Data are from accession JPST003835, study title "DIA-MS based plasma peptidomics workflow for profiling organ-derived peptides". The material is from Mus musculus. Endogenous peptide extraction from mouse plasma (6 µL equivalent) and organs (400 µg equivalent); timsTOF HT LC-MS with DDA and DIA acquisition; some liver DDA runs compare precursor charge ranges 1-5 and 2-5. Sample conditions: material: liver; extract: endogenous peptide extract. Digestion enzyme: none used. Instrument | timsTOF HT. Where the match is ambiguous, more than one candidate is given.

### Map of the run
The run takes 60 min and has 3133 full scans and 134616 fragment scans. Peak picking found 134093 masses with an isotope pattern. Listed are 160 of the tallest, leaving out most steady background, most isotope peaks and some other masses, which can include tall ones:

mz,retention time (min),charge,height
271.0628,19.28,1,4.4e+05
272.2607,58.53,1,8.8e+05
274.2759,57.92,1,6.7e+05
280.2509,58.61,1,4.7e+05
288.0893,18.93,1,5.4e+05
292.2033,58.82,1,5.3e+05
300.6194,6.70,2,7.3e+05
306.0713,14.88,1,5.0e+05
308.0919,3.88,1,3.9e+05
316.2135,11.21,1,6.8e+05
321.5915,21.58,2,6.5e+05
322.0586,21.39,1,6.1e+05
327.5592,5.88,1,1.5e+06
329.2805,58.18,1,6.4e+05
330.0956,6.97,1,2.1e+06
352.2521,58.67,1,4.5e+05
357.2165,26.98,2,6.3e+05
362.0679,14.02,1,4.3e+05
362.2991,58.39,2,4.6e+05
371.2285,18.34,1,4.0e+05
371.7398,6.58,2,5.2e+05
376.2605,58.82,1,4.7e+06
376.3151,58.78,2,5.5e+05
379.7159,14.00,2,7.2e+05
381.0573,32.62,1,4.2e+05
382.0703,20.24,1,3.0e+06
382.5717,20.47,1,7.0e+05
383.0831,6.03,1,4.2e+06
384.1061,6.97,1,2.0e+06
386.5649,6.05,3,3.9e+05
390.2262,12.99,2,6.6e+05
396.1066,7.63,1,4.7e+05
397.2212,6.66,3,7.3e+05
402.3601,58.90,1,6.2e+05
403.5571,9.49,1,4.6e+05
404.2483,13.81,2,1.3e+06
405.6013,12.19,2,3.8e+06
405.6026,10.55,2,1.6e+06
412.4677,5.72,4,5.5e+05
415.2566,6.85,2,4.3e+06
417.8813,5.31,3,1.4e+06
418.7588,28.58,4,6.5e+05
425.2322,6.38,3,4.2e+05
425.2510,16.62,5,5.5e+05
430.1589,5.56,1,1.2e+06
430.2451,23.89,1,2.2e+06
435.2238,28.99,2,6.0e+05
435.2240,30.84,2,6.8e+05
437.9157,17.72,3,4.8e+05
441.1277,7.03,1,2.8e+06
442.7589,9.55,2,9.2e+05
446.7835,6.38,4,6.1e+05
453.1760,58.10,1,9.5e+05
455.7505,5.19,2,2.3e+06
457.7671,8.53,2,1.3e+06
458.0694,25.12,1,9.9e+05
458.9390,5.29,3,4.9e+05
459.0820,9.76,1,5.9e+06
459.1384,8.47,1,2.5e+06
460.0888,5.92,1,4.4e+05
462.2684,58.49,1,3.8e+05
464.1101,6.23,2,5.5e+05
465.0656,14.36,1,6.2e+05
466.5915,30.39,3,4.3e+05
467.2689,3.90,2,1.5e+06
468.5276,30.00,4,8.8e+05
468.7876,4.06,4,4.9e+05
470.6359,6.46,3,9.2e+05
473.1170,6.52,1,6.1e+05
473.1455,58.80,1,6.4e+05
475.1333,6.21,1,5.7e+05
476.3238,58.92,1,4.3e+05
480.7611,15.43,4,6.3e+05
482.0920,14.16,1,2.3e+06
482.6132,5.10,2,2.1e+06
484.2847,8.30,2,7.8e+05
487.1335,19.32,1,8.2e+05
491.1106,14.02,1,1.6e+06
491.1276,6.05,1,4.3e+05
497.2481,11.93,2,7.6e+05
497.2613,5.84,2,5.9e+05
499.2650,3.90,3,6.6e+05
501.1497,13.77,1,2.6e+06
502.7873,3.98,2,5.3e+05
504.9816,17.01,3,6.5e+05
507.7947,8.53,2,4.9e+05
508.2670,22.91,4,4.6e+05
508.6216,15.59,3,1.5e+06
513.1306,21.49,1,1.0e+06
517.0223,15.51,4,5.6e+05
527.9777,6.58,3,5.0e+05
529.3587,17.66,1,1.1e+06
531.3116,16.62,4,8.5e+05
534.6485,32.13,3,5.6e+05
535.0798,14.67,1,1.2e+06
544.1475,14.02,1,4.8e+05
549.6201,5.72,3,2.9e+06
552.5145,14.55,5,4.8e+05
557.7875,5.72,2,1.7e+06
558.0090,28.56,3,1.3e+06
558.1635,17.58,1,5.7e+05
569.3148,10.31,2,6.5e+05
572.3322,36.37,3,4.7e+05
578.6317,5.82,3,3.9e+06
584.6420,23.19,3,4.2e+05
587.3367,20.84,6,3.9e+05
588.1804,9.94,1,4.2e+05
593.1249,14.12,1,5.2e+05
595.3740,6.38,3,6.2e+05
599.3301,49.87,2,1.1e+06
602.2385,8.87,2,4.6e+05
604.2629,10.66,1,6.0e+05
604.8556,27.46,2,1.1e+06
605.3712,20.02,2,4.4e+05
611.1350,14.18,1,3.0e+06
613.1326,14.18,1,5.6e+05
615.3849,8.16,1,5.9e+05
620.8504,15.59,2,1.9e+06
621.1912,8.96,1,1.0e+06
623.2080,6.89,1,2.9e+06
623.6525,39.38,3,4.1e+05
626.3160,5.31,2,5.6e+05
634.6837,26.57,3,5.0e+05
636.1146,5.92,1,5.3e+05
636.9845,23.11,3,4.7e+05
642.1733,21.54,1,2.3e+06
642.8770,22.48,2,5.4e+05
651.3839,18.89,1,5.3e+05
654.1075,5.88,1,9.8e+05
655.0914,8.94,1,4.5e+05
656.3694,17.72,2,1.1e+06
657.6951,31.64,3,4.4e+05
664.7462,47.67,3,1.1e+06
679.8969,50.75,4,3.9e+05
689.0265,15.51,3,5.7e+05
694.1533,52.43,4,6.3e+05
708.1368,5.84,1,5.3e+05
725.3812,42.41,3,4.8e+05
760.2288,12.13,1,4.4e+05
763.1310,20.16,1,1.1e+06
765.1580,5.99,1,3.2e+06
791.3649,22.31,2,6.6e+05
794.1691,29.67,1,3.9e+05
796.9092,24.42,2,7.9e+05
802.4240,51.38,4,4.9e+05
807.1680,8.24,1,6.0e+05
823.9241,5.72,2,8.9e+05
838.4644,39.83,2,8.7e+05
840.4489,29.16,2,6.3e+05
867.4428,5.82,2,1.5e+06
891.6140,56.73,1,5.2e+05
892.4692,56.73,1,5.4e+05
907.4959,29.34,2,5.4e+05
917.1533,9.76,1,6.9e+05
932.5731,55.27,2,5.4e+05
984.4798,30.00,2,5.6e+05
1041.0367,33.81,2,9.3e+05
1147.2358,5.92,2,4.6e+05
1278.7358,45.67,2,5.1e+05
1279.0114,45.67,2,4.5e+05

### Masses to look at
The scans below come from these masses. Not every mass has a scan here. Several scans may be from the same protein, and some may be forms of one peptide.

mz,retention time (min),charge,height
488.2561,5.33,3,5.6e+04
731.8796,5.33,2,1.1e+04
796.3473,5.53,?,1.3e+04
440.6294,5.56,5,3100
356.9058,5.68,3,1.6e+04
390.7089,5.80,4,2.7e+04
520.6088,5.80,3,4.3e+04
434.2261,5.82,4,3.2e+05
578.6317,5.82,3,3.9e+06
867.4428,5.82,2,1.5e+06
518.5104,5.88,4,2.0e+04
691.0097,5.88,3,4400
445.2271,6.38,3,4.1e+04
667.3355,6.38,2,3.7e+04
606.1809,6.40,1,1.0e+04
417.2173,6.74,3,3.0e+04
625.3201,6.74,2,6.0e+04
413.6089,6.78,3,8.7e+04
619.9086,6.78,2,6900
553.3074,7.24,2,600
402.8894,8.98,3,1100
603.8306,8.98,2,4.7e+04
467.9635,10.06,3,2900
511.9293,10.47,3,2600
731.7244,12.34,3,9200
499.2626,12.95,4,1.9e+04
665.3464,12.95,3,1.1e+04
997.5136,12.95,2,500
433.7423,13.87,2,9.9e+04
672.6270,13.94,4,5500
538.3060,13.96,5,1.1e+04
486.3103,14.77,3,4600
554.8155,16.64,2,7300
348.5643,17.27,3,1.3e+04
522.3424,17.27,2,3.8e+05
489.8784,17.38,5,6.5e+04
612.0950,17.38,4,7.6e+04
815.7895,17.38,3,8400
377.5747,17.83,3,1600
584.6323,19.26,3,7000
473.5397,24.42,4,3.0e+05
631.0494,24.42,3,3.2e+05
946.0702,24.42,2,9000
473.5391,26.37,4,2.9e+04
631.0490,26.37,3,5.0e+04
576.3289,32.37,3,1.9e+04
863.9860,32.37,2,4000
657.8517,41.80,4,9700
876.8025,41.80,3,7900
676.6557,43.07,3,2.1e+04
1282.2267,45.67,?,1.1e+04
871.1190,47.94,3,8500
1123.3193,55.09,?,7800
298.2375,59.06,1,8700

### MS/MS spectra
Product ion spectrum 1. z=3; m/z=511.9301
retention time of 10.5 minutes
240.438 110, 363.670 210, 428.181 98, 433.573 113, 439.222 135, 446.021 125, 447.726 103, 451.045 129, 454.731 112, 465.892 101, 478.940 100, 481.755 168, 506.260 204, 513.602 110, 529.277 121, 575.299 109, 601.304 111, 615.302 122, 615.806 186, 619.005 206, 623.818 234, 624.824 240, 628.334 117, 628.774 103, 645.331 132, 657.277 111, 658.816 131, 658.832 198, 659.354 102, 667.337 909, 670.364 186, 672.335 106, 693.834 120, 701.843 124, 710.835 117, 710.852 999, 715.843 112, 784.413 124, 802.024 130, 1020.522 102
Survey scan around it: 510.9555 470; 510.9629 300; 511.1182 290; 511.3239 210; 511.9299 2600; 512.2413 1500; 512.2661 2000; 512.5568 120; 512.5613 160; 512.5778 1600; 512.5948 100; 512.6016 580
Peak labels:
y6+: 670.364
y7+ +N: 784.413
y10++ +EHV: 575.299
y11++ +P: 623.818
y12++ +S: 667.337
y13++ +S: 710.852
b9+: 1020.522
y11-NH3++: 615.302
y12-NH3++: 658.816
y13-H2O++: 701.843
prec-NH3+++: 506.260
Sequences that fit:
- LSSPEHVNRPINGN (prob. 99%)

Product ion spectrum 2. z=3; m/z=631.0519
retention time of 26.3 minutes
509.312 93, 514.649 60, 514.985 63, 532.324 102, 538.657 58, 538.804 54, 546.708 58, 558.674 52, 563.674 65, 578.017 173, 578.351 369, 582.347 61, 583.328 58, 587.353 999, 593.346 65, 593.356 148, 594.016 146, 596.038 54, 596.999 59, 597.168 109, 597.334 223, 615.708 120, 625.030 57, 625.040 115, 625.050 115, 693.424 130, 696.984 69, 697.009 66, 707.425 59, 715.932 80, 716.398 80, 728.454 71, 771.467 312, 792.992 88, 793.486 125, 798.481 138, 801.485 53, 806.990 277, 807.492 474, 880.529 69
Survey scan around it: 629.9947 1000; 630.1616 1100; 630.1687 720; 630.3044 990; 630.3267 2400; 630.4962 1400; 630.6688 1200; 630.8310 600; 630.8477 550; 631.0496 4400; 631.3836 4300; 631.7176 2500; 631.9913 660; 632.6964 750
Peak labels:
b13++: 707.425
b14++ +K: 771.467
b15++ +A: 806.990
b16++ +F: 880.529
b15-NH3++: 798.481
prec-H2O+++: 625.040
b15++ M+1: 807.492
Sequences that fit:
- SAYVARLSARPKIKAFL (prob. 90%)

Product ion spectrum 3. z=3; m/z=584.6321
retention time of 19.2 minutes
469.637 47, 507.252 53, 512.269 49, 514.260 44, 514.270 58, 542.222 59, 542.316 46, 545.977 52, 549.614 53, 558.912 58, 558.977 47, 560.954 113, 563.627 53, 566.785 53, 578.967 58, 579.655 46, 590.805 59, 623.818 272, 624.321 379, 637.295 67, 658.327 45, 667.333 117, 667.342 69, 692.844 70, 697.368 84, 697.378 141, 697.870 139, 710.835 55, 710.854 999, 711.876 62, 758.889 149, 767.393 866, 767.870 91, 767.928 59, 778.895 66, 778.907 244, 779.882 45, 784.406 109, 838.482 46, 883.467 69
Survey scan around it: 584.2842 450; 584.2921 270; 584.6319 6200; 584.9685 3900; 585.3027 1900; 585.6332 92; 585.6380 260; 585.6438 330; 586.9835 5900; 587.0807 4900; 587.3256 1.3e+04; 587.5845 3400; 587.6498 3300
Compared with scan 1, the neutral mass is about 218.11 Da heavier. Recurring here: scan 1's y7+, y11++, y12++ and y13++.
Peak labels:
y5+: 514.260
y7+ +NR: 784.406
y8+ +V: 883.467
y11++ +PEH: 623.818
y12++ +S: 667.333
y13++ +S: 710.854
y14++ +L: 767.393
y15+++ +F: 560.954
y10-NH3++: 566.785
y12-H2O++: 658.327
y14-NH3++: 758.889
y11++ M+1: 624.321
Sequences that fit:
- AFLSSPEHVNRPINGN (prob. 90%)

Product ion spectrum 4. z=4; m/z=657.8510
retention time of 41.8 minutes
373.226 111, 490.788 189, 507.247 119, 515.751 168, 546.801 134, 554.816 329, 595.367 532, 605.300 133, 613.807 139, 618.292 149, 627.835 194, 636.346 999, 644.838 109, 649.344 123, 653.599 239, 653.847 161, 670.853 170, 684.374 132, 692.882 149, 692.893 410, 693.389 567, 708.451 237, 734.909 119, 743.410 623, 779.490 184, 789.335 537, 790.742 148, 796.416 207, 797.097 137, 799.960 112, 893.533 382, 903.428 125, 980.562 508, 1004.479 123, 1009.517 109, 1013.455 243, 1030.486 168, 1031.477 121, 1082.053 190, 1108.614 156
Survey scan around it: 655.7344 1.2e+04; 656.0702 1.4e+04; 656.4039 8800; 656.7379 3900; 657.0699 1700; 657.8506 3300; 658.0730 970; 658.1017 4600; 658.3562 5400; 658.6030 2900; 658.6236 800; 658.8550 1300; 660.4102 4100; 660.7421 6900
Peak labels:
y5+: 595.367
y6+ +I: 708.451
y7+ +A: 779.490
y8+ +N: 893.533
y9+ +S: 980.562
y9++: 490.788
y10+ +Q: 1108.614
y10++: 554.816
y11++ +Y: 636.346
y12++ +L: 692.893
y14++ +LT: 799.960
y21+++: 796.416
b6+: 743.410
b9+ +DGD: 1030.486
b9++: 515.751
y11-NH3++: 627.835
y12-NH3++: 684.374
y13-NH3++: 734.909
b9-NH3+: 1013.455
b11-H2O++: 613.807
b12-NH3++: 670.853
prec-NH3++++: 653.599
int PKF: 373.226
prec-NH3++++ M+1: 653.847
y12++ M+1: 693.389
Sequences that fit:
- QLPKFEDGDLTLYQSNAILRHLG (prob. 99%)

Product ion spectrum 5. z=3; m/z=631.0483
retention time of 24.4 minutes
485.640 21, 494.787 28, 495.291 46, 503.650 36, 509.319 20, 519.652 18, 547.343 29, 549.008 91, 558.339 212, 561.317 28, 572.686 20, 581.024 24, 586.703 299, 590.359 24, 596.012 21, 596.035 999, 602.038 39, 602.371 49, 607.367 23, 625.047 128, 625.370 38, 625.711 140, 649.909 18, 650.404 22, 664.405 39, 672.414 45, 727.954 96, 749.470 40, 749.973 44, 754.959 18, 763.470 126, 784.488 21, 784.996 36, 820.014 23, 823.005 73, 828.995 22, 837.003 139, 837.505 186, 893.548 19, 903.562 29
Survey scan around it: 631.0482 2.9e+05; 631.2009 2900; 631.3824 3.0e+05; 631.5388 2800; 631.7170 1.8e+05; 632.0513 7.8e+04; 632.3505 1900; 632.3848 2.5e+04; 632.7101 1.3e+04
Peak labels:
y8+: 903.562
b5+: 561.317
b9++: 494.787
b11++ +PK: 607.367
b13++ +IK: 727.954
b14++ +A: 763.470
b15++ +F: 837.003
b16++ +L: 893.548
y15-H2O++: 820.014
b14-NH3++: 754.959
prec-H2O+++: 625.047
prec-NH3+++: 625.370
b15++ M+1: 837.505
Sequences that fit:
- AYVARLSARPKIKAFLS (prob. 90%)

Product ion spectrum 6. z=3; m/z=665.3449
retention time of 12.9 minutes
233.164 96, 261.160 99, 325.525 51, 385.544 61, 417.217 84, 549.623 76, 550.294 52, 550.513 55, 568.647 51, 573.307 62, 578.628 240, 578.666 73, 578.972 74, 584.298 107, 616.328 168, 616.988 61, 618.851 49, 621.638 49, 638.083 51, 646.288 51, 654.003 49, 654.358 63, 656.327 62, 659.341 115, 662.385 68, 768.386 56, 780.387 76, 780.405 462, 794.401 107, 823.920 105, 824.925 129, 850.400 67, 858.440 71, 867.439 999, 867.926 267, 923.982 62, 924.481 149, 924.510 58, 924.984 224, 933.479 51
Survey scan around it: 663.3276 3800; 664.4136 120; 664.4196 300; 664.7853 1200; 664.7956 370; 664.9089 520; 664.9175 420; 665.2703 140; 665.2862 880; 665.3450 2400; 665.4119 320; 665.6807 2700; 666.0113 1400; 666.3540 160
Peak labels:
y14++: 780.405
y15++ +S: 823.920
y16++ +S: 867.439
y16+++: 578.628
y17++ +L: 923.982
b2+ +FL: 261.160
b10++: 584.298
b17++: 924.481
y16-H2O++: 858.440
b4-H2O+: 417.217
a2+: 233.164
prec-H2O+++: 659.341
b17++ M+1: 924.984
Sequences that fit:
- FLSSPEHVNRPINGNGKQ (prob. 90%)

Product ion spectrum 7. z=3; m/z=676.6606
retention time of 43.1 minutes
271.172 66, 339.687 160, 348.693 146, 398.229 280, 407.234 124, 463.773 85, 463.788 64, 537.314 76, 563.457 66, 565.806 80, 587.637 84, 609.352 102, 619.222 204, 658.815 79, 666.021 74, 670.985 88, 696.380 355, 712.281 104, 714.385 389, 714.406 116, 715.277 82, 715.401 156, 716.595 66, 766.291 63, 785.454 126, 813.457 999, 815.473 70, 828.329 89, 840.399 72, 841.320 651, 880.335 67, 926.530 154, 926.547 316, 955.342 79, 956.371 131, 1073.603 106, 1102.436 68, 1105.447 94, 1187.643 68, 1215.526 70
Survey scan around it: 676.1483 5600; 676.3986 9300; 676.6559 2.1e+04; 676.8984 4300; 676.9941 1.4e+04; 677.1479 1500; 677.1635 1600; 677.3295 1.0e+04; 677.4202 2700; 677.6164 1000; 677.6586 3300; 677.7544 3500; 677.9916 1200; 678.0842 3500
Peak labels:
y10+: 1102.436
y11+ +L: 1215.526
b7+: 714.385
b8+ +V: 813.457
b9+ +L: 926.530
b10+ +F: 1073.603
b7-H2O+: 696.380
a8+: 785.454
prec-NH3+++: 670.985
Sequences that fit:
- NLLSQTGVLFMASFGEGEE-[Amidated] (prob. 60%)
- another sequence or form (prob. 40%)

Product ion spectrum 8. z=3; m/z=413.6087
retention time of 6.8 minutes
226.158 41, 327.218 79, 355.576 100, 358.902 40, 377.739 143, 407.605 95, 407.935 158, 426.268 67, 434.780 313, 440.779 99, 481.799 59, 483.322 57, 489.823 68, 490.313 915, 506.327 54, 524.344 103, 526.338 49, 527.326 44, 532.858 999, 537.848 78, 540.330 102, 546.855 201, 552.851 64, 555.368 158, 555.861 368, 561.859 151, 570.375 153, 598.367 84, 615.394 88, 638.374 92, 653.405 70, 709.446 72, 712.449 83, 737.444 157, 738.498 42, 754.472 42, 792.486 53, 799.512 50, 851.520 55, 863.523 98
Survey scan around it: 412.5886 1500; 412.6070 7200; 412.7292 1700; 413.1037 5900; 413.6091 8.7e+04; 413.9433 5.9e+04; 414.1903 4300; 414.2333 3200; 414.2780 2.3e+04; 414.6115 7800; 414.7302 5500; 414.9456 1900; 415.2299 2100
Peak labels:
y7+: 799.512
y10++ +ARL: 570.375
b3+ +VAR: 327.218
b5+ +LS: 527.326
b6+ +A: 598.367
b7+ +R: 754.472
b7++: 377.739
b8+ +P: 851.520
b8++: 426.268
b9++ +K: 490.313
b10++ +I: 546.855
y9-NH3++: 526.338
y10-NH3++: 561.859
b7-NH3+: 737.444
b9-NH3++: 481.799
b10-H2O++: 537.848
prec-H2O+++: 407.605
prec-NH3+++: 407.935
int PK: 226.158
Sequences that fit:
- VARLSARPKIK (prob. 99%)

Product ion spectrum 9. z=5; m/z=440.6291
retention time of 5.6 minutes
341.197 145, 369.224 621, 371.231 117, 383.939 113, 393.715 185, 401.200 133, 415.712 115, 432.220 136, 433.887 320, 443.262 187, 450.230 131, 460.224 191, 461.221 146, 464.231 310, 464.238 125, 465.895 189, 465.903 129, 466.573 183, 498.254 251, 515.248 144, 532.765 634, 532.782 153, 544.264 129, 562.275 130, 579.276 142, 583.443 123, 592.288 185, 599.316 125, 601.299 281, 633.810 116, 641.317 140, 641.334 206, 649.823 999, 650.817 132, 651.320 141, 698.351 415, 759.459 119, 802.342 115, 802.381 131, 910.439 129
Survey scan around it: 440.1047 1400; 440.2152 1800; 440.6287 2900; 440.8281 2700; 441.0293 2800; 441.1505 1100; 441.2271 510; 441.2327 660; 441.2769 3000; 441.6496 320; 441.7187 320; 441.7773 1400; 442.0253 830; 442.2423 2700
Peak labels:
y3+ +PRP: 369.224
y8++: 464.238
y9++ +H: 532.765
y10++ +H: 601.299
y10+++: 401.200
y11++ +P: 649.823
y12++ +P: 698.351
y12+++: 465.903
y13+++ +P: 498.254
b4+: 443.262
y8-NH3+: 910.439
y10-H2O++: 592.288
y11-NH3++: 641.317
b7-H2O++: 393.715
Sequences that fit:
- KEGKYTPPPHHSGREEPRP (prob. 90%)

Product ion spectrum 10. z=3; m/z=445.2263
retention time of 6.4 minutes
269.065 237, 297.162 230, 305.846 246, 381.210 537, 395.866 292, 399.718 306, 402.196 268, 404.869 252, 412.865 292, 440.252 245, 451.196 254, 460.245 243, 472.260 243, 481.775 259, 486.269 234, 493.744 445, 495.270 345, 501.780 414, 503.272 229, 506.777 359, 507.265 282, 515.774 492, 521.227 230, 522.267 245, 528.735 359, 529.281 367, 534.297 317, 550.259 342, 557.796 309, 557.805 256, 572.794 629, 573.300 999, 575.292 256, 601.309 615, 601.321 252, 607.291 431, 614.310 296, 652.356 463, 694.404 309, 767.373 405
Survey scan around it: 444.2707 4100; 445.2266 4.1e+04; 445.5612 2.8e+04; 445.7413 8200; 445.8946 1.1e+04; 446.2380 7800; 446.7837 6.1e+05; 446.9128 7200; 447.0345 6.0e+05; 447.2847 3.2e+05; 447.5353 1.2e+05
Peak labels:
y10++: 575.292
b4+: 451.196
b5+ +V: 550.259
b9++: 515.774
b10++ +N: 572.794
b11++ +G: 601.309
y7-NH3+: 767.373
b7-NH3++: 402.196
b9-H2O++: 506.777
b9-NH3++: 507.265
a5+: 522.267
Sequences that fit:
- SPEHVNRPINGN (prob. 99%)

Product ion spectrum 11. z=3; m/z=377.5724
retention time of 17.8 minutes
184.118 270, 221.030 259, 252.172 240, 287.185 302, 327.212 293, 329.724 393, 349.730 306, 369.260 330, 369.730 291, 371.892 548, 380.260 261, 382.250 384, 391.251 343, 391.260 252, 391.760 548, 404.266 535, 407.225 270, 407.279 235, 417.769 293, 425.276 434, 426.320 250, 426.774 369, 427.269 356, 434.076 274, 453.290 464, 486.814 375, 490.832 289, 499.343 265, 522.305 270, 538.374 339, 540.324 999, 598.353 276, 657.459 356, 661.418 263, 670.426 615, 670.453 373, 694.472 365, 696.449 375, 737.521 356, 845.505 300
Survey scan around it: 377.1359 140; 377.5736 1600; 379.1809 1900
Peak labels:
y8++: 486.814
b5+: 540.324
b6++ +I: 327.212
b7++ +K: 391.260
b8++ +A: 426.774
b5-H2O+: 522.305
b7-H2O++: 382.250
b8-H2O++: 417.769
a3+: 287.185
prec-NH3+++: 371.892
int ARPK: 453.290
int PKIKA: 538.374
Sequences that fit:
- SARPKIKAFL (prob. 80%)
- another sequence or form (prob. 20%)

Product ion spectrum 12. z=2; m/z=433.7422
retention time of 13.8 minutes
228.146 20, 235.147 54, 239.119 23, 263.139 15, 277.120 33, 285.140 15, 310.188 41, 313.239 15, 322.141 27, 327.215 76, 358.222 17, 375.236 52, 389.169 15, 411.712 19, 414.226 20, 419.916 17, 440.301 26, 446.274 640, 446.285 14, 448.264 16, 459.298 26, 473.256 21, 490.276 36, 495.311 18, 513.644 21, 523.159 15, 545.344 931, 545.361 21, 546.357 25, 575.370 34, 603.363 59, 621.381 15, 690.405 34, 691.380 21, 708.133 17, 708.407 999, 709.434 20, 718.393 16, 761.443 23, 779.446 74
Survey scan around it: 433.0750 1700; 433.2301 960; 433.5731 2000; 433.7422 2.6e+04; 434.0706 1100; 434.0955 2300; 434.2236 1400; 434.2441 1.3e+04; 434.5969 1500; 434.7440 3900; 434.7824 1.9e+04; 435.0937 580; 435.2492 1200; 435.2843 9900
Peak labels:
y3+ +RLS: 375.236
y4+ +A: 446.274
y5+ +V: 545.344
y6+ +Y: 708.407
y7+ +A: 779.446
b3+ +SAY: 322.141
b7+: 761.443
y6-H2O+: 690.405
y6-NH3+: 691.380
int AR: 228.146
int YV-CO: 235.147
int YV: 263.139
int VAR: 327.215
int VARL: 440.301
int YVAR: 490.276
Sequences that fit:
- SAYVARLS (prob. 99%)

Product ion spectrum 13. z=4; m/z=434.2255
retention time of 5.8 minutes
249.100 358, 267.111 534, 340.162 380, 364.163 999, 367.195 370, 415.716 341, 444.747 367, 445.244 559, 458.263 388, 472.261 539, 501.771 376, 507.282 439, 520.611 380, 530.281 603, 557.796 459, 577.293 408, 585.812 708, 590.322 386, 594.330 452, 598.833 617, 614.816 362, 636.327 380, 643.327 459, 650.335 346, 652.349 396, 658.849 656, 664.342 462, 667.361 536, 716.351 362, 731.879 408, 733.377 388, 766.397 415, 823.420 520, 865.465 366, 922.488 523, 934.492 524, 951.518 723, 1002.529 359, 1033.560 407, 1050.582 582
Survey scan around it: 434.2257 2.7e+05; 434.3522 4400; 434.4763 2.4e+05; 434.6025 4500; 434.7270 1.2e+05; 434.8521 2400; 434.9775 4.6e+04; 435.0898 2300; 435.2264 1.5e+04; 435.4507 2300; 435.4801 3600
Peak labels:
y11++: 598.833
y12++ +H: 667.361
y12+++: 445.244
y13++ +E: 731.879
y14+++ +P: 520.611
y11-NH3++: 590.322
y12-NH3++: 658.849
Sequences that fit:
- SSPEHVNRPINGNGKQ (prob. 90%)

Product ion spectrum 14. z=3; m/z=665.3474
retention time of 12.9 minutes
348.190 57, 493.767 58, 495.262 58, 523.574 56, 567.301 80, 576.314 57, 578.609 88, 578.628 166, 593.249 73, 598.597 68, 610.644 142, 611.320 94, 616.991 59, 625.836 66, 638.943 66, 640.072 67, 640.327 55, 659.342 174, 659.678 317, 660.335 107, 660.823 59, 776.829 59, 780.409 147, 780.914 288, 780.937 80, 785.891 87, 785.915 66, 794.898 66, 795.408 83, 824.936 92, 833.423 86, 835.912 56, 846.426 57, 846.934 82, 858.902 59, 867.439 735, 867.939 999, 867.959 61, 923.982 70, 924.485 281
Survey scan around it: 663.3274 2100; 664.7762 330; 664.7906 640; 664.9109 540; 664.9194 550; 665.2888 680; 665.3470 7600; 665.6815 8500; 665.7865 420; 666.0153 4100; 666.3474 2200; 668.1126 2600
The same precursor as scan 6 and at about the same time. Shared peaks include that scan's b17++, y14++, y16++, y16+++ and y17++.
Peak labels:
y14++: 780.409
y16++ +SS: 867.439
y16+++: 578.628
y17++ +L: 923.982
b3+ +FLS: 348.190
b17++: 924.485
prec-H2O+++: 659.342
prec-NH3+++: 659.678
y16++ M+1: 867.939
Sequences that fit:
- FLSSPEHVNRPINGNGKQ (prob. 90%)

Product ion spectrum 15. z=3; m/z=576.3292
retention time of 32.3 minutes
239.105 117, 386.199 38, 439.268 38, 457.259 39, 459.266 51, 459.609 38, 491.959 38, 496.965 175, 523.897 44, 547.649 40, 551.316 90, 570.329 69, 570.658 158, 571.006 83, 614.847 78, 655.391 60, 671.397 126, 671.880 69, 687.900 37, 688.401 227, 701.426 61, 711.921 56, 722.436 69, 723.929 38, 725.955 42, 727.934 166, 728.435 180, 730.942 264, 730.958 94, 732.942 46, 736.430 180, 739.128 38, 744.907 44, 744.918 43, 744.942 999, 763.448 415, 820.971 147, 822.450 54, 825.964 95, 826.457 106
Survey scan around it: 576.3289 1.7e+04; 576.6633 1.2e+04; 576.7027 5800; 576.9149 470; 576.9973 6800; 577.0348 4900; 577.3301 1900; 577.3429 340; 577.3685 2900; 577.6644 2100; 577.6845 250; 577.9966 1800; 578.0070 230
Peak labels:
y2+ +YG: 239.105
y8+: 822.450
y11++ +RHL: 614.847
y12++ +L: 671.397
y13++ +I: 727.934
y14++ +A: 763.448
b4+: 386.199
b6+ +LR: 655.391
b13++: 688.401
b14++ +L: 744.942
b15++ +Y: 826.457
y9-H2O++: 459.266
b10-NH3++: 551.316
b14-NH3++: 736.430
prec-H2O+++: 570.329
prec-NH3+++: 570.658
y13++ M+1: 728.435
Sequences that fit:
- SNAILRHLGRSLGLYG (prob. 99%)

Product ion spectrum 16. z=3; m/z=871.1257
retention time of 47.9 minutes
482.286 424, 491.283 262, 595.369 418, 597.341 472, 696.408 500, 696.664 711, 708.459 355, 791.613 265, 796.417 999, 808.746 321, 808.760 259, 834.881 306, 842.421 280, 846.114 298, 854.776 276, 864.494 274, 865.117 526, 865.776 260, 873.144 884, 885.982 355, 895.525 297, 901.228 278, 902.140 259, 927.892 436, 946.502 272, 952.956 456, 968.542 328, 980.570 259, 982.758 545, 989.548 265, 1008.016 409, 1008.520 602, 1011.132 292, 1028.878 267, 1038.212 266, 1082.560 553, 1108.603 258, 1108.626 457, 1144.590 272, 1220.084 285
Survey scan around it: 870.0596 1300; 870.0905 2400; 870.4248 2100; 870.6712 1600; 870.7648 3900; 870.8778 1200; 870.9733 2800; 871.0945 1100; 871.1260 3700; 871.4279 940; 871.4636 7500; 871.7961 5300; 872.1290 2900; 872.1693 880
Compared with scan 4, the neutral mass is about 17.02 Da lighter. Shared peaks include scan 4's y5+, y6+, y9+, y10+ and y21+++.
Peak labels:
y4+: 482.286
y5+ +L: 595.369
y6+ +I: 708.459
y9+ +SNA: 980.570
y10+ +Q: 1108.626
y16++: 885.982
y18++ +ED: 1008.016
y21+++ +PKF: 796.417
b5+: 597.341
prec-H2O+++: 865.117
y18++ M+1: 1008.520
Sequences that fit:
- [Gln->pyro-Glu]-QLPKFEDGDLTLYQSNAILRHLG (prob. 90%)

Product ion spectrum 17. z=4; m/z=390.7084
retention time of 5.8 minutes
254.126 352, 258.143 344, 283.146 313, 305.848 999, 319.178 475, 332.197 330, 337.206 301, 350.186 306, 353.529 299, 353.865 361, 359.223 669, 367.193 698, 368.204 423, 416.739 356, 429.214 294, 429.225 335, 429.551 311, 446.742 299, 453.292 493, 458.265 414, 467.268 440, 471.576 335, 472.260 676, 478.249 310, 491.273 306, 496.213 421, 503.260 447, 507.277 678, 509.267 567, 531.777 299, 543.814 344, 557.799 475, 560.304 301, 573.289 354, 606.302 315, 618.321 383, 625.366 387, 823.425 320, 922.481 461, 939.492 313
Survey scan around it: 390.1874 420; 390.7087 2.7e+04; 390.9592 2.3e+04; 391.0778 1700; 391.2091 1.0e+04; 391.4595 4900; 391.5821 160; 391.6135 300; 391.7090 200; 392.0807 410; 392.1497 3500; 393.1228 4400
Peak labels:
y3+ +GKQ: 332.197
y5+ +GN: 503.260
b6++: 367.193
b8++ +PI: 472.260
b10++ +NG: 557.799
b12+++ +NG: 429.214
y2-NH3+: 258.143
b11-NH3++: 606.302
int NRP: 368.204
b12+++ M+1: 429.551
Sequences that fit:
- PEHVNRPINGNGKQ (prob. 90%)

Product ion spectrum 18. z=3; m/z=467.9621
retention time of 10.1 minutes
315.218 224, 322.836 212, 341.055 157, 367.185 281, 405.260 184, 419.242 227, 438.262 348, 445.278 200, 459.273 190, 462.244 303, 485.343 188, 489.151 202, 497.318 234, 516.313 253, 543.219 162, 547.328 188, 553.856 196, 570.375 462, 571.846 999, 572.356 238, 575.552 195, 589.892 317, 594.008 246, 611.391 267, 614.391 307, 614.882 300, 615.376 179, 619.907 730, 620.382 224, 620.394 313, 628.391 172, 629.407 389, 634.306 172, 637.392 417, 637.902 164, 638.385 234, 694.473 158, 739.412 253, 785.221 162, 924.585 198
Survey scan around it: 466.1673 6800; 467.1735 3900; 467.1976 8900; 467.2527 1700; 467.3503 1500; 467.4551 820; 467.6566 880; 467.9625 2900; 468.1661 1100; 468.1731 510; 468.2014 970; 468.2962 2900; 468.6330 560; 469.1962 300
Compared with scan 8, the neutral mass is about 163.06 Da heavier. The peaks in common include that scan's y10++. Shifted by that mass, divided by the ion's charge: scan 8's b7++ to 459.273 (b8++ here), b9++ to 571.846 (b10++ here), b10++ to 628.391 (b11++ here).
Peak labels:
y4+: 485.343
y10++: 570.375
y11++ +V: 619.907
b8++: 459.273
b10++ +PK: 571.846
b11++ +I: 628.391
y11-NH3++: 611.391
Sequences that fit:
- YVARLSARPKIK (prob. 90%)

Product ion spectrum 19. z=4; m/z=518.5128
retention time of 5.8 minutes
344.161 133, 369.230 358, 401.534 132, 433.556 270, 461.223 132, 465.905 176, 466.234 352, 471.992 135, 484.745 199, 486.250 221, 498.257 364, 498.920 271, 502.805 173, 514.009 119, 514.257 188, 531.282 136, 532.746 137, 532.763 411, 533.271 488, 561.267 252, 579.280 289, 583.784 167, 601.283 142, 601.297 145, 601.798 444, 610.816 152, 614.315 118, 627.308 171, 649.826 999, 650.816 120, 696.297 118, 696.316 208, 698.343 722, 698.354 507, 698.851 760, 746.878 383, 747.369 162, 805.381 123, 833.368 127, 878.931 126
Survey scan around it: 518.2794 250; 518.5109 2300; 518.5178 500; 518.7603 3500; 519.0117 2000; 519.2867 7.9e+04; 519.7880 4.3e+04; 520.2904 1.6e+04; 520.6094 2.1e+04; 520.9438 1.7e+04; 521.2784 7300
Relative to scan 9, this peptide measures about 128.09 Da lighter. Shared peaks include scan 9's y3+, y9++, y10++, y11++, y12++, y12+++ and y13+++.
Peak labels:
y3+ +PRP: 369.230
y5+ +EE: 627.308
y9++: 532.763
y10++ +H: 601.297
y11++ +P: 649.826
y11+++: 433.556
y12++ +P: 698.343
y12+++: 465.905
y13++ +P: 746.878
y13+++: 498.257
y15++ +YT: 878.931
y16++++ +K: 471.992
y17++++ +G: 486.250
b5+: 579.280
b5-H2O+: 561.267
prec-H2O++++: 514.009
prec-NH3++++: 514.257
y12++ M+1: 698.851
Sequences that fit:
- EGKYTPPPHHSGREEPRP (prob. 90%)

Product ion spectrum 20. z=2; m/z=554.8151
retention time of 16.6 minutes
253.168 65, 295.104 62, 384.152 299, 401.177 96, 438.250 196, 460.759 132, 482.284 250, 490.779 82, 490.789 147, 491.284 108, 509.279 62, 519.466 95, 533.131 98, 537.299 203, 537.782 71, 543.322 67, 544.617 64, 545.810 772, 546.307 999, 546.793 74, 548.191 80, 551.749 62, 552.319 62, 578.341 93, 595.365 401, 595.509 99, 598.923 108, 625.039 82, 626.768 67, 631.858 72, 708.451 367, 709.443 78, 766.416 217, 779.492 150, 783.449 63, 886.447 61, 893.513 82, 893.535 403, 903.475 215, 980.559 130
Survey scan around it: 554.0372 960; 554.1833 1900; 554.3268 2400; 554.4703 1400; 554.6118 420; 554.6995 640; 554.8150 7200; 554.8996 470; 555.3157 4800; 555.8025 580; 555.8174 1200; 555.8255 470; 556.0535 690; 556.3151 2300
Relative to scan 4, this peptide measures about 1519.76 Da lighter. Shared peaks include that scan's y5+, y6+, y7+, y8+, y9+ and y9++.
Peak labels:
y4+: 482.284
y5+ +L: 595.365
y6+ +I: 708.451
y7+ +A: 779.492
y8+ +N: 893.535
y9+ +S: 980.559
y9++: 490.789
b4+: 401.177
b7+ +ILR: 783.449
b8++ +H: 460.759
y5-NH3+: 578.341
b4-NH3+: 384.152
b7-NH3+: 766.416
b8-NH3+: 903.475
prec-H2O++: 545.810
prec-NH3++: 546.307
Sequences that fit:
- QSNAILRHLG (prob. 99%)

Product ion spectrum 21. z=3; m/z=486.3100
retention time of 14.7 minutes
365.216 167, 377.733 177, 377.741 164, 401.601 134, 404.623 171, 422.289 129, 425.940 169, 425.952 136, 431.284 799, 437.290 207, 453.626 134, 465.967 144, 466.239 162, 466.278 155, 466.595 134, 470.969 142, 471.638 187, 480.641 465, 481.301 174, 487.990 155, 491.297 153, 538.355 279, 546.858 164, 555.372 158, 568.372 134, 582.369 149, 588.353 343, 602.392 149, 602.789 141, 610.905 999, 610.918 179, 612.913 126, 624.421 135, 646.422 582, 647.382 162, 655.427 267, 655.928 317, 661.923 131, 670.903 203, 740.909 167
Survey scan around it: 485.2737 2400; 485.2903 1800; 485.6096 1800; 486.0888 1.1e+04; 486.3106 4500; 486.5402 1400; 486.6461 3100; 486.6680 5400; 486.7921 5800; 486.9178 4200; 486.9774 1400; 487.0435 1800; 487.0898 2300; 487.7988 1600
Peak labels:
y3+ +KAF: 365.216
b7++: 377.741
b10++ +PKI: 546.858
b11++ +K: 610.905
b12++ +A: 646.422
y12-NH3++: 670.903
b4-H2O+: 422.289
b9-H2O++: 481.301
b11-NH3++: 602.392
prec-NH3+++: 480.641
Sequences that fit:
- VARLSARPKIKAF (prob. 90%)

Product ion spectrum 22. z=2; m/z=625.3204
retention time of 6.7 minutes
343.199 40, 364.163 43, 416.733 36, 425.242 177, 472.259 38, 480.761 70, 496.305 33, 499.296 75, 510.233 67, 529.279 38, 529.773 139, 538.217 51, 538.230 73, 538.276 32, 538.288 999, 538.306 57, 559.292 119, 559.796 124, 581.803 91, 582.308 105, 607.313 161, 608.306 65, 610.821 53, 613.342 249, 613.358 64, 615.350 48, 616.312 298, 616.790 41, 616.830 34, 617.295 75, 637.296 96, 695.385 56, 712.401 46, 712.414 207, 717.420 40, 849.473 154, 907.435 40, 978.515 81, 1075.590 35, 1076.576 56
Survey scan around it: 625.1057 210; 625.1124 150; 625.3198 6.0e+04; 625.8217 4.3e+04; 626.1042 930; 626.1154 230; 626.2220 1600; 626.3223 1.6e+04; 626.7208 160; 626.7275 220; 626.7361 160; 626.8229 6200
Peak labels:
y3+ +PIN: 343.199
y4+ +R: 499.296
y5+ +N: 613.342
y6+ +V: 712.414
y7+ +H: 849.473
y7++: 425.242
y8+ +E: 978.515
y9++ +P: 538.288
y10++ +S: 581.803
b5+: 538.230
b6+ +V: 637.296
b8+ +NR: 907.435
b10++ +PI: 559.292
y6-NH3+: 695.385
y7-NH3++: 416.733
y8-H2O++: 480.761
y9-H2O++: 529.279
y9-NH3++: 529.773
a5+: 510.233
prec-H2O++: 616.312
int PEH: 364.163
b10++ M+1: 559.796
y10++ M+1: 582.308
Sequences that fit:
- SSPEHVNRPIN (prob. 99%)

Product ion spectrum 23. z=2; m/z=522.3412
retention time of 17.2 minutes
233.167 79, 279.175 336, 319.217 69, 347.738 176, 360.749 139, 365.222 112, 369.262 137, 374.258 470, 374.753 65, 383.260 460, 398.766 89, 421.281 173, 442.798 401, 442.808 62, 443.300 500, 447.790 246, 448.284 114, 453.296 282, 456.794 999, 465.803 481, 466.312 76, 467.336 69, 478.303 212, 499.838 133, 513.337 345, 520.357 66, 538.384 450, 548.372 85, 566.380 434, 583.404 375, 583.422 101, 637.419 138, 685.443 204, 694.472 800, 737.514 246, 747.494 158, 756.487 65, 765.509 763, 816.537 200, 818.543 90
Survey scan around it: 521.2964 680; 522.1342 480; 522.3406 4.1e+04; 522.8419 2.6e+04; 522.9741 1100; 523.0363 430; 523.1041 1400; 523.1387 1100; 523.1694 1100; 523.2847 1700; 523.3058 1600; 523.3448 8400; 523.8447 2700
Against scan 2, this peptide measures about 847.47 Da lighter. Moved by the same mass, divided by the ion's charge: scan 2's b14++ to 347.738 (b6++ here), b15++ to 383.260 (b7++ here), b16++ to 456.794 (b8++ here).
Peak labels:
y2+ +FL: 279.175
y4+ +KA: 478.303
y7+ +PKI: 816.537
b4+: 453.296
b5+ +I: 566.380
b6+ +K: 694.472
b6++: 347.738
b7+ +A: 765.509
b7++: 383.260
b8++ +F: 456.794
b5-H2O+: 548.372
b7-H2O+: 747.494
b7-H2O++: 374.258
b8-H2O++: 447.790
b8-NH3++: 448.284
a5+: 538.384
a7+: 737.514
prec-H2O++: 513.337
int PKIK: 467.336
int PKIKAF: 685.443
Sequences that fit:
- ARPKIKAFL (prob. 99%)

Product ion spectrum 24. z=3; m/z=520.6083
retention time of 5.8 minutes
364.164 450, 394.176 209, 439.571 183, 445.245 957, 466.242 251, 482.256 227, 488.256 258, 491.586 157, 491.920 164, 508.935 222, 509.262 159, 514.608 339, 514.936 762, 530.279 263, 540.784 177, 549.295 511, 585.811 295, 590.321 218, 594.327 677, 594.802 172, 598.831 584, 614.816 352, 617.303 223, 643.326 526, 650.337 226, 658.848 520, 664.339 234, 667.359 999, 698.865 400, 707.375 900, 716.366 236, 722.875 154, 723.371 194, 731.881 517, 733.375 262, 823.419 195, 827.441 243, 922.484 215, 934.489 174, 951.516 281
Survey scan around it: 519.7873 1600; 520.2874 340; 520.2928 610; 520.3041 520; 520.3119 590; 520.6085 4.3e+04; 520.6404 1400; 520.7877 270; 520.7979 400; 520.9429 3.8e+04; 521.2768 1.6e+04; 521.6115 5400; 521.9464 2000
Relative to scan 13, the neutral mass is about 174.07 Da lighter. The peaks in common include that scan's y11++, y12++, y12+++ and y13++.
Peak labels:
y6+: 617.303
y8+ +PI: 827.441
y10++ +NR: 549.295
y11++ +V: 598.831
y12++ +H: 667.359
y12+++: 445.245
y13++ +E: 731.881
y13+++: 488.256
b3+ +PEH: 364.164
b6+ +VNR: 733.375
b11++: 614.816
b12++ +G: 643.326
b13++ +K: 707.375
y10-NH3++: 540.784
y11-NH3++: 590.321
y12-NH3++: 658.848
y13-H2O++: 722.875
y13-NH3++: 723.371
b13-NH3++: 698.865
prec-H2O+++: 514.608
prec-NH3+++: 514.936
Sequences that fit:
- PEHVNRPINGNGKQ (prob. 99%)

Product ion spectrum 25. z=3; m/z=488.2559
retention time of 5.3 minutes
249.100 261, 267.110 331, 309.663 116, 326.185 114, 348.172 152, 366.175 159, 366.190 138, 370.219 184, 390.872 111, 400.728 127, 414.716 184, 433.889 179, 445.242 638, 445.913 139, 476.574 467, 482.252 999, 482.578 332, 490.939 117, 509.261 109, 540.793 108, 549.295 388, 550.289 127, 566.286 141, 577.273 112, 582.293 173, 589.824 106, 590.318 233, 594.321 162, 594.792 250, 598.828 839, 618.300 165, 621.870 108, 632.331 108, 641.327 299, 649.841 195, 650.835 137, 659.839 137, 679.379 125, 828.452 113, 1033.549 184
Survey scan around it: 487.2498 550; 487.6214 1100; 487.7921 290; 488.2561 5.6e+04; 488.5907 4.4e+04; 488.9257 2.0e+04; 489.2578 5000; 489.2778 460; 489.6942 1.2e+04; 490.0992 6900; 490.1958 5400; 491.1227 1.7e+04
Compared with scan 24, this peptide measures about 97.06 Da lighter. Shared peaks include scan 24's y10++, y11++ and y12+++. Moved by the same mass, divided by the ion's charge: that scan's b3+ to 267.110 (b2+ here), b11++ to 566.286 (b10++ here), b12++ to 594.792 (b11++ here).
Peak labels:
y10++: 549.295
y11++ +V: 598.828
y12+++ +H: 445.242
b2+ +EH: 267.110
b3+ +V: 366.175
b9++: 509.261
b10++ +N: 566.286
b11++ +G: 594.792
y11-NH3++: 590.318
b2-H2O+: 249.100
b3-H2O+: 348.172
b5-H2O+: 618.300
b5-H2O++: 309.663
b7-H2O+: 828.452
b12-H2O++: 649.841
prec-H2O+++: 482.252
prec-NH3+++: 482.578
int VNR: 370.219
Sequences that fit:
- EHVNRPINGNGKQ (prob. 90%)

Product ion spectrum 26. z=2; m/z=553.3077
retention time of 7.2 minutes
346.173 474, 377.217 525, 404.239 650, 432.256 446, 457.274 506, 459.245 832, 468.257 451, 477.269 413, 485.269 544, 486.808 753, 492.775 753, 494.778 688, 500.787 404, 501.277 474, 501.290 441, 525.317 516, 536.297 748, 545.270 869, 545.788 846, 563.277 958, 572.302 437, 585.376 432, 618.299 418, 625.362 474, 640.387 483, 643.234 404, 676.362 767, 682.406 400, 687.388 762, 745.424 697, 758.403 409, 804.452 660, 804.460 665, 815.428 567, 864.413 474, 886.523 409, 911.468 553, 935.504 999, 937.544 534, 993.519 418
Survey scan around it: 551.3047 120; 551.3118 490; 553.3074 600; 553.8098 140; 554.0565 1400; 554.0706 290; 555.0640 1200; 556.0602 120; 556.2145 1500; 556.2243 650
Peak labels:
y5+: 563.277
y6+ +I: 676.362
y7+ +K: 804.460
y8+ +M: 935.504
y8++: 468.257
b8+: 886.523
b9++ +N: 500.787
y5-H2O+: 545.270
y8-H2O++: 459.245
b9++ M+1: 501.290
Sequences that fit:
- VAMKISQKNS (prob. 99%)

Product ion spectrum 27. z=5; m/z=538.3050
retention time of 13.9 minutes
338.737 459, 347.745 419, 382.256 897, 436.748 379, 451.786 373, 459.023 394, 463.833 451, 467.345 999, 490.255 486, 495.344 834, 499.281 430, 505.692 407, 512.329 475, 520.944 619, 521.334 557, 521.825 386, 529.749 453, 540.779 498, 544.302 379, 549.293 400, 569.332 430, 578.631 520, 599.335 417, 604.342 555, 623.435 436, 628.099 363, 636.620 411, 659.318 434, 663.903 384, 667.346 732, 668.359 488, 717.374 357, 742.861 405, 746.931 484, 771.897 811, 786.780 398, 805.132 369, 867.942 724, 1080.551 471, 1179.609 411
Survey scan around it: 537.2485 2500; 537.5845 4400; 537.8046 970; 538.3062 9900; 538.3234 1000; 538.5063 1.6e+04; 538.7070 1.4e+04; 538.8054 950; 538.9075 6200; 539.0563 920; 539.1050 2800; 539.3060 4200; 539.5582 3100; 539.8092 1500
Peak labels:
y10++: 549.293
y12++ +HV: 667.346
y16+++: 578.631
b3+ +RPK: 382.256
b4+ +I: 495.344
b5+ +K: 623.435
b6++ +A: 347.745
b9++ +FLS: 521.334
y10-NH3+: 1080.551
y10-NH3++: 540.779
y11-NH3+: 1179.609
y14-NH3++: 771.897
b6-H2O++: 338.737
b9-H2O++: 512.329
a4+: 467.345
Sequences that fit:
- RPKIKAFLSSPEHVNRPINGNGKQ (prob. 90%)

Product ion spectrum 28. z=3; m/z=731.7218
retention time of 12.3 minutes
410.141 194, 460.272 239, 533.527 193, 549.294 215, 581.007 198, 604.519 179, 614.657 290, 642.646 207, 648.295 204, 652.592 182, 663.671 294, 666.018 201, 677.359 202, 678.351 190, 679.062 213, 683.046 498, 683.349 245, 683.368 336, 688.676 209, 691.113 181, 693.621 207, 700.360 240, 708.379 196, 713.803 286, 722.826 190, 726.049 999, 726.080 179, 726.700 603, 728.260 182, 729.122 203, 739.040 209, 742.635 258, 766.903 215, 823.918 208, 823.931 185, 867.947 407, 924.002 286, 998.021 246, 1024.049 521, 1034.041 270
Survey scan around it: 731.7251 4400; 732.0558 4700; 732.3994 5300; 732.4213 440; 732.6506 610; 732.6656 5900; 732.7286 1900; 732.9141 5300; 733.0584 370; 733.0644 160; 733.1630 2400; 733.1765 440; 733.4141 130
Peak labels:
y10++: 549.294
y15++: 823.918
b19++: 1024.049
prec-NH3+++: 726.049
Sequences that fit:
- KAFLSSPEHVNRPINGNGKQ (prob. 60%)
- another sequence or form (prob. 40%)

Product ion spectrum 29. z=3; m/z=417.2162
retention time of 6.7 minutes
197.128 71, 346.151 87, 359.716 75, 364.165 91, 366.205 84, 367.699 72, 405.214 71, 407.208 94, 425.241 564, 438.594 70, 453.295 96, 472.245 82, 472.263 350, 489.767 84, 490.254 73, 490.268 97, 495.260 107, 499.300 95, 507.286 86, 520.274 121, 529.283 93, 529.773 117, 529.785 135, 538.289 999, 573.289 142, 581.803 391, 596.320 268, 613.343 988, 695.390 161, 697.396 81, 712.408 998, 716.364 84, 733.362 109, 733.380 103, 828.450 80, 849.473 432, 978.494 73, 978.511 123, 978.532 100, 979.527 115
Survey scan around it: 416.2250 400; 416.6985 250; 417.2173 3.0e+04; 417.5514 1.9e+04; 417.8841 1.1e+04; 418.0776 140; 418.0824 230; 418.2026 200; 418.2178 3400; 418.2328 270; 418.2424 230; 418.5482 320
Same neutral mass as scan 22, in a different charge state and at about the same time. The peaks in common include that scan's y4+, y5+, y6+, y7+, y7++, y8+, y9++ and y10++.
Peak labels:
y4+: 499.300
y5+ +N: 613.343
y6+ +V: 712.408
y7+ +H: 849.473
y7++: 425.241
y8+ +E: 978.511
y8++: 489.767
y9++ +P: 538.289
y10++ +S: 581.803
y5-NH3+: 596.320
y6-NH3+: 695.390
y9-H2O++: 529.283
y9-NH3++: 529.773
y10-NH3++: 573.289
int PEH-H2O: 346.151
int PEH: 364.165
int PEHVNR: 733.380
y8++ M+1: 490.268
Sequences that fit:
- SSPEHVNRPIN (prob. 99%)

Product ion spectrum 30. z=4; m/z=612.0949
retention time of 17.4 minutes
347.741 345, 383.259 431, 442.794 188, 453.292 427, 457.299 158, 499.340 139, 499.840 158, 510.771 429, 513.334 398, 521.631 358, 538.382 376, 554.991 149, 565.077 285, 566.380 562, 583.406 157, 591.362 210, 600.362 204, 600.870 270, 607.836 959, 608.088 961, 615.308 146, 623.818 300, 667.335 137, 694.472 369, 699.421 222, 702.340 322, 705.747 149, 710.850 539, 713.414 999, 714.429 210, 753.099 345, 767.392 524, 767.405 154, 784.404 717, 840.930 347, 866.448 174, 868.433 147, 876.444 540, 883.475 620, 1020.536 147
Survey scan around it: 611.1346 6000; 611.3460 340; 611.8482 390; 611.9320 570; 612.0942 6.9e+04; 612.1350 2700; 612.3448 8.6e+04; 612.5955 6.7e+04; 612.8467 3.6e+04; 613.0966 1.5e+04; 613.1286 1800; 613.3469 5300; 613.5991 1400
Relative to scan 3, the neutral mass is about 693.48 Da heavier. Shared peaks include scan 3's y7+, y8+, y11++, y12++, y13++ and y14++.
Peak labels:
y7+: 784.404
y8+ +V: 883.475
y9+ +H: 1020.536
y9++: 510.771
y11++ +PE: 623.818
y12++ +S: 667.335
y13++ +S: 710.850
y14++ +L: 767.392
y15++ +F: 840.930
y16++ +A: 876.444
b4+: 453.292
b5+ +I: 566.380
b6+ +K: 694.472
b6++: 347.741
b7++ +A: 383.259
b9++ +FL: 513.334
b11++ +SS: 600.362
b13++ +PE: 713.414
b14+++ +H: 521.631
y8-NH3+: 866.448
y11-NH3++: 615.308
y13-NH3++: 702.340
b11-H2O++: 591.362
a5+: 538.382
prec-NH3++++: 607.836
prec-NH3++++ M+1: 608.088
Sequences that fit:
- ARPKIKAFLSSPEHVNRPINGN (prob. 99%)

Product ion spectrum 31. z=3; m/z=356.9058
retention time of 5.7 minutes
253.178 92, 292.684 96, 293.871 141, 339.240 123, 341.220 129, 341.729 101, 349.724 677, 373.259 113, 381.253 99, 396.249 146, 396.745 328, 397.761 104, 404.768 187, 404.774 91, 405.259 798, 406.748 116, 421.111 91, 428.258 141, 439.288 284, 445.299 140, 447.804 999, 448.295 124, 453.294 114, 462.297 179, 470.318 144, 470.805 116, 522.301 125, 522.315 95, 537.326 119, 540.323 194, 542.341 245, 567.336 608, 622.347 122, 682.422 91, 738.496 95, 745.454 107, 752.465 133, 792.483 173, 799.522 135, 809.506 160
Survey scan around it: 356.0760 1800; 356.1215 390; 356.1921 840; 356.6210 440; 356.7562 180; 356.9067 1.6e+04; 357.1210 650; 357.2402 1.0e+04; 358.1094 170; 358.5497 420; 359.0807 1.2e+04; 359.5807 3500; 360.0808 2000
Compared with scan 8, the neutral mass is about 170.11 Da lighter. Shared peaks include scan 8's y7+. Moved by the same mass, divided by the ion's charge: scan 8's b6+ to 428.258 (b4+ here), b7++ to 292.684 (b5++ here), b9++ to 405.259 (b7++ here).
Peak labels:
y7+: 799.522
b4+: 428.258
b5++ +R: 292.684
b7+ +PK: 809.506
b7++: 405.259
y8-H2O++: 447.804
y8-NH3++: 448.295
b5-NH3+: 567.336
b7-NH3+: 792.483
b7-H2O++: 396.249
b7-NH3++: 396.745
b8-NH3++: 453.294
int PKI: 339.240
Sequences that fit:
- RLSARPKIK (prob. 75%)
- another sequence or form (prob. 25%)

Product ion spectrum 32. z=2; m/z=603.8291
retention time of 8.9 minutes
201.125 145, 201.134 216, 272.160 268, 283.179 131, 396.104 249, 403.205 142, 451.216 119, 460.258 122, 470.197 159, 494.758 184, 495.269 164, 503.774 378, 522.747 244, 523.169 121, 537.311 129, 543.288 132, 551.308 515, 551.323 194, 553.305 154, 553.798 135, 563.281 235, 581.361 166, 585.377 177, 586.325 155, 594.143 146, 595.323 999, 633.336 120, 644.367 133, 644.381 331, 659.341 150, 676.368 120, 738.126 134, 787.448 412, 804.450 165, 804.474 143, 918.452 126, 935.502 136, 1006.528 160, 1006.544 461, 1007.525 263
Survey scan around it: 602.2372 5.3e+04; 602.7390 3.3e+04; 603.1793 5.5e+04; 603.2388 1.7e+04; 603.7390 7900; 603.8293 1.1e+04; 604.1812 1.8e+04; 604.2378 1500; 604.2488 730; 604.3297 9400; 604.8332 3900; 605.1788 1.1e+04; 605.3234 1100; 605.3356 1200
Compared with scan 26, the neutral mass is about 101.04 Da heavier. Shared peaks include that scan's y5+, y6+, y7+ and y8+. Shifted by that mass, divided by the ion's charge: that scan's b9++ to 551.308 (b10++ here).
Peak labels:
y5+: 563.281
y6+ +I: 676.368
y7+ +K: 804.450
y8+ +M: 935.502
y9+ +A: 1006.528
y9++: 503.774
y10++ +V: 553.305
b2+ +TV: 201.125
b3+ +A: 272.160
b4+ +M: 403.205
b6+ +KI: 644.381
b10++: 551.308
y6-NH3+: 659.341
y9-H2O++: 494.758
prec-NH3++: 595.323
int MKIS: 460.258
Sequences that fit:
- TVAMKISQKNS (prob. 99%)

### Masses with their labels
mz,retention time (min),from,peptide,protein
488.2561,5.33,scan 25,EHVNRPINGNGKQ,Gstp1 (or a close relative)
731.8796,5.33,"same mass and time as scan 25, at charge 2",EHVNRPINGNGKQ,Gstp1 (or a close relative)
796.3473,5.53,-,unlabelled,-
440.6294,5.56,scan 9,KEGKYTPPPHHSGREEPRP,Ndufs5
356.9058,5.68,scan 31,RLSARPKIK (uncertain),"Gstp1 (or a close relative), if the peptide is right"
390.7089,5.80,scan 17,PEHVNRPINGNGKQ,Gstp1 (or a close relative)
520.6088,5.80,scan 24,PEHVNRPINGNGKQ,Gstp1 (or a close relative)
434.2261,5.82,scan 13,SSPEHVNRPINGNGKQ,Gstp1 (or a close relative)
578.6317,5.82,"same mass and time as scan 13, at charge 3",SSPEHVNRPINGNGKQ,Gstp1 (or a close relative)
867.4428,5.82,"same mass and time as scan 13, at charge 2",SSPEHVNRPINGNGKQ,Gstp1 (or a close relative)
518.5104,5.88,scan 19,EGKYTPPPHHSGREEPRP,Ndufs5
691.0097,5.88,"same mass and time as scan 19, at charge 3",EGKYTPPPHHSGREEPRP,Ndufs5
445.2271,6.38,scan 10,SPEHVNRPINGN,Gstp1 (or a close relative)
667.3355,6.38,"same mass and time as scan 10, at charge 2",SPEHVNRPINGN,Gstp1 (or a close relative)
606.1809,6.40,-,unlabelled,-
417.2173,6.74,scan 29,SSPEHVNRPIN,Gstp1 (or a close relative)
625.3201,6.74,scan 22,SSPEHVNRPIN,Gstp1 (or a close relative)
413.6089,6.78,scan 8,VARLSARPKIK,Gstp1 (or a close relative)
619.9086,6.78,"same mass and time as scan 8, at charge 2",VARLSARPKIK,Gstp1 (or a close relative)
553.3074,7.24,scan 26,VAMKISQKNS,Aldh1a1
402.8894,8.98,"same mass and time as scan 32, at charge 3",TVAMKISQKNS,Aldh1a1
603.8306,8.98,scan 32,TVAMKISQKNS,Aldh1a1
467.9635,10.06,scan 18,YVARLSARPKIK,Gstp1 (or a close relative)
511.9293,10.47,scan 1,LSSPEHVNRPINGN,Gstp1 (or a close relative)
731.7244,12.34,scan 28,KAFLSSPEHVNRPINGNGKQ (uncertain),"Gstp1 (or a close relative), if the peptide is right"
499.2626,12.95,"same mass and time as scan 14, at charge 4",FLSSPEHVNRPINGNGKQ,Gstp1 (or a close relative)
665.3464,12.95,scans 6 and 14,FLSSPEHVNRPINGNGKQ,Gstp1 (or a close relative)
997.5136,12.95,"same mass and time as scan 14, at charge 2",FLSSPEHVNRPINGNGKQ,Gstp1 (or a close relative)
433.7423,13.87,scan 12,SAYVARLS,Gstp1 (or a close relative)
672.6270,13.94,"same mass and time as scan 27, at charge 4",RPKIKAFLSSPEHVNRPINGNGKQ,Gstp1 (or a close relative)
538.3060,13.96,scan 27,RPKIKAFLSSPEHVNRPINGNGKQ,Gstp1 (or a close relative)
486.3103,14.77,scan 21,VARLSARPKIKAF,Gstp1 (or a close relative)
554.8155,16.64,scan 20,QSNAILRHLG,Gstp1 (or a close relative)
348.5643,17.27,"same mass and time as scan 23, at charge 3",ARPKIKAFL,Gstp1 (or a close relative)
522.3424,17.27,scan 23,ARPKIKAFL,Gstp1 (or a close relative)
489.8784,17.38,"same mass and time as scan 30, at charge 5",ARPKIKAFLSSPEHVNRPINGN,Gstp1 (or a close relative)
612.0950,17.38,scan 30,ARPKIKAFLSSPEHVNRPINGN,Gstp1 (or a close relative)
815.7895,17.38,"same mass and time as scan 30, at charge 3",ARPKIKAFLSSPEHVNRPINGN,Gstp1 (or a close relative)
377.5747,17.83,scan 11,SARPKIKAFL (uncertain),"Gstp1 (or a close relative), if the peptide is right"
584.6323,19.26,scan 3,AFLSSPEHVNRPINGN,Gstp1 (or a close relative)
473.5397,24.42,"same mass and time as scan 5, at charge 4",AYVARLSARPKIKAFLS,Gstp1 (or a close relative)
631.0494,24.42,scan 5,AYVARLSARPKIKAFLS,Gstp1 (or a close relative)
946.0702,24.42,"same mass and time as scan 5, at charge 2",AYVARLSARPKIKAFLS,Gstp1 (or a close relative)
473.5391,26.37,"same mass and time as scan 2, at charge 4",SAYVARLSARPKIKAFL,Gstp1 (or a close relative)
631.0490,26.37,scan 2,SAYVARLSARPKIKAFL,Gstp1 (or a close relative)
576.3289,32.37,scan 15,SNAILRHLGRSLGLYG,Gstp1 (or a close relative)
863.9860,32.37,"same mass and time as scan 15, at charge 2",SNAILRHLGRSLGLYG,Gstp1 (or a close relative)
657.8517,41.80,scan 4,QLPKFEDGDLTLYQSNAILRHLG,Gstp1 (or a close relative)
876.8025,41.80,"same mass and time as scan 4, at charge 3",QLPKFEDGDLTLYQSNAILRHLG,Gstp1 (or a close relative)
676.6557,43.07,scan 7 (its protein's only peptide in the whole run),NLLSQTGVLFMASFGEGEE-[Amidated] (uncertain),"Herc1, if the peptide is right (rests on one peptide)"
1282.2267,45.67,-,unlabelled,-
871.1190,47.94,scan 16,[Gln->pyro-Glu]-QLPKFEDGDLTLYQSNAILRHLG,Gstp1 (or a close relative)
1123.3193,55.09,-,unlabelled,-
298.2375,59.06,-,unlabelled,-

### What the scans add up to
- Scans 1, 2, 3, 4, 5, 6, 8, 10, 12, 13, 14, 15, 16, 17, 18, 20, 21, 22, 23, 24, 25, 27, 29 and 30: 20 peptides of Glutathione S-transferase P 1 (Gstp1, P19157). These scans cover residues 52-81 and 178-210 of its 210 residues. Each could also come from a close relative. Scans 11, 28 and 31 may belong here too.
- Scans 9 and 19: 2 peptides of NADH dehydrogenase [ubiquinone] iron-sulfur protein 5 (Ndufs5, Q99LY9). These scans cover residues 88-106 of its 106 residues.
- Scans 26 and 32: 2 peptides of Aldehyde dehydrogenase 1A1 (Aldh1a1, P24549). These scans cover residues 491-501 of its 501 residues.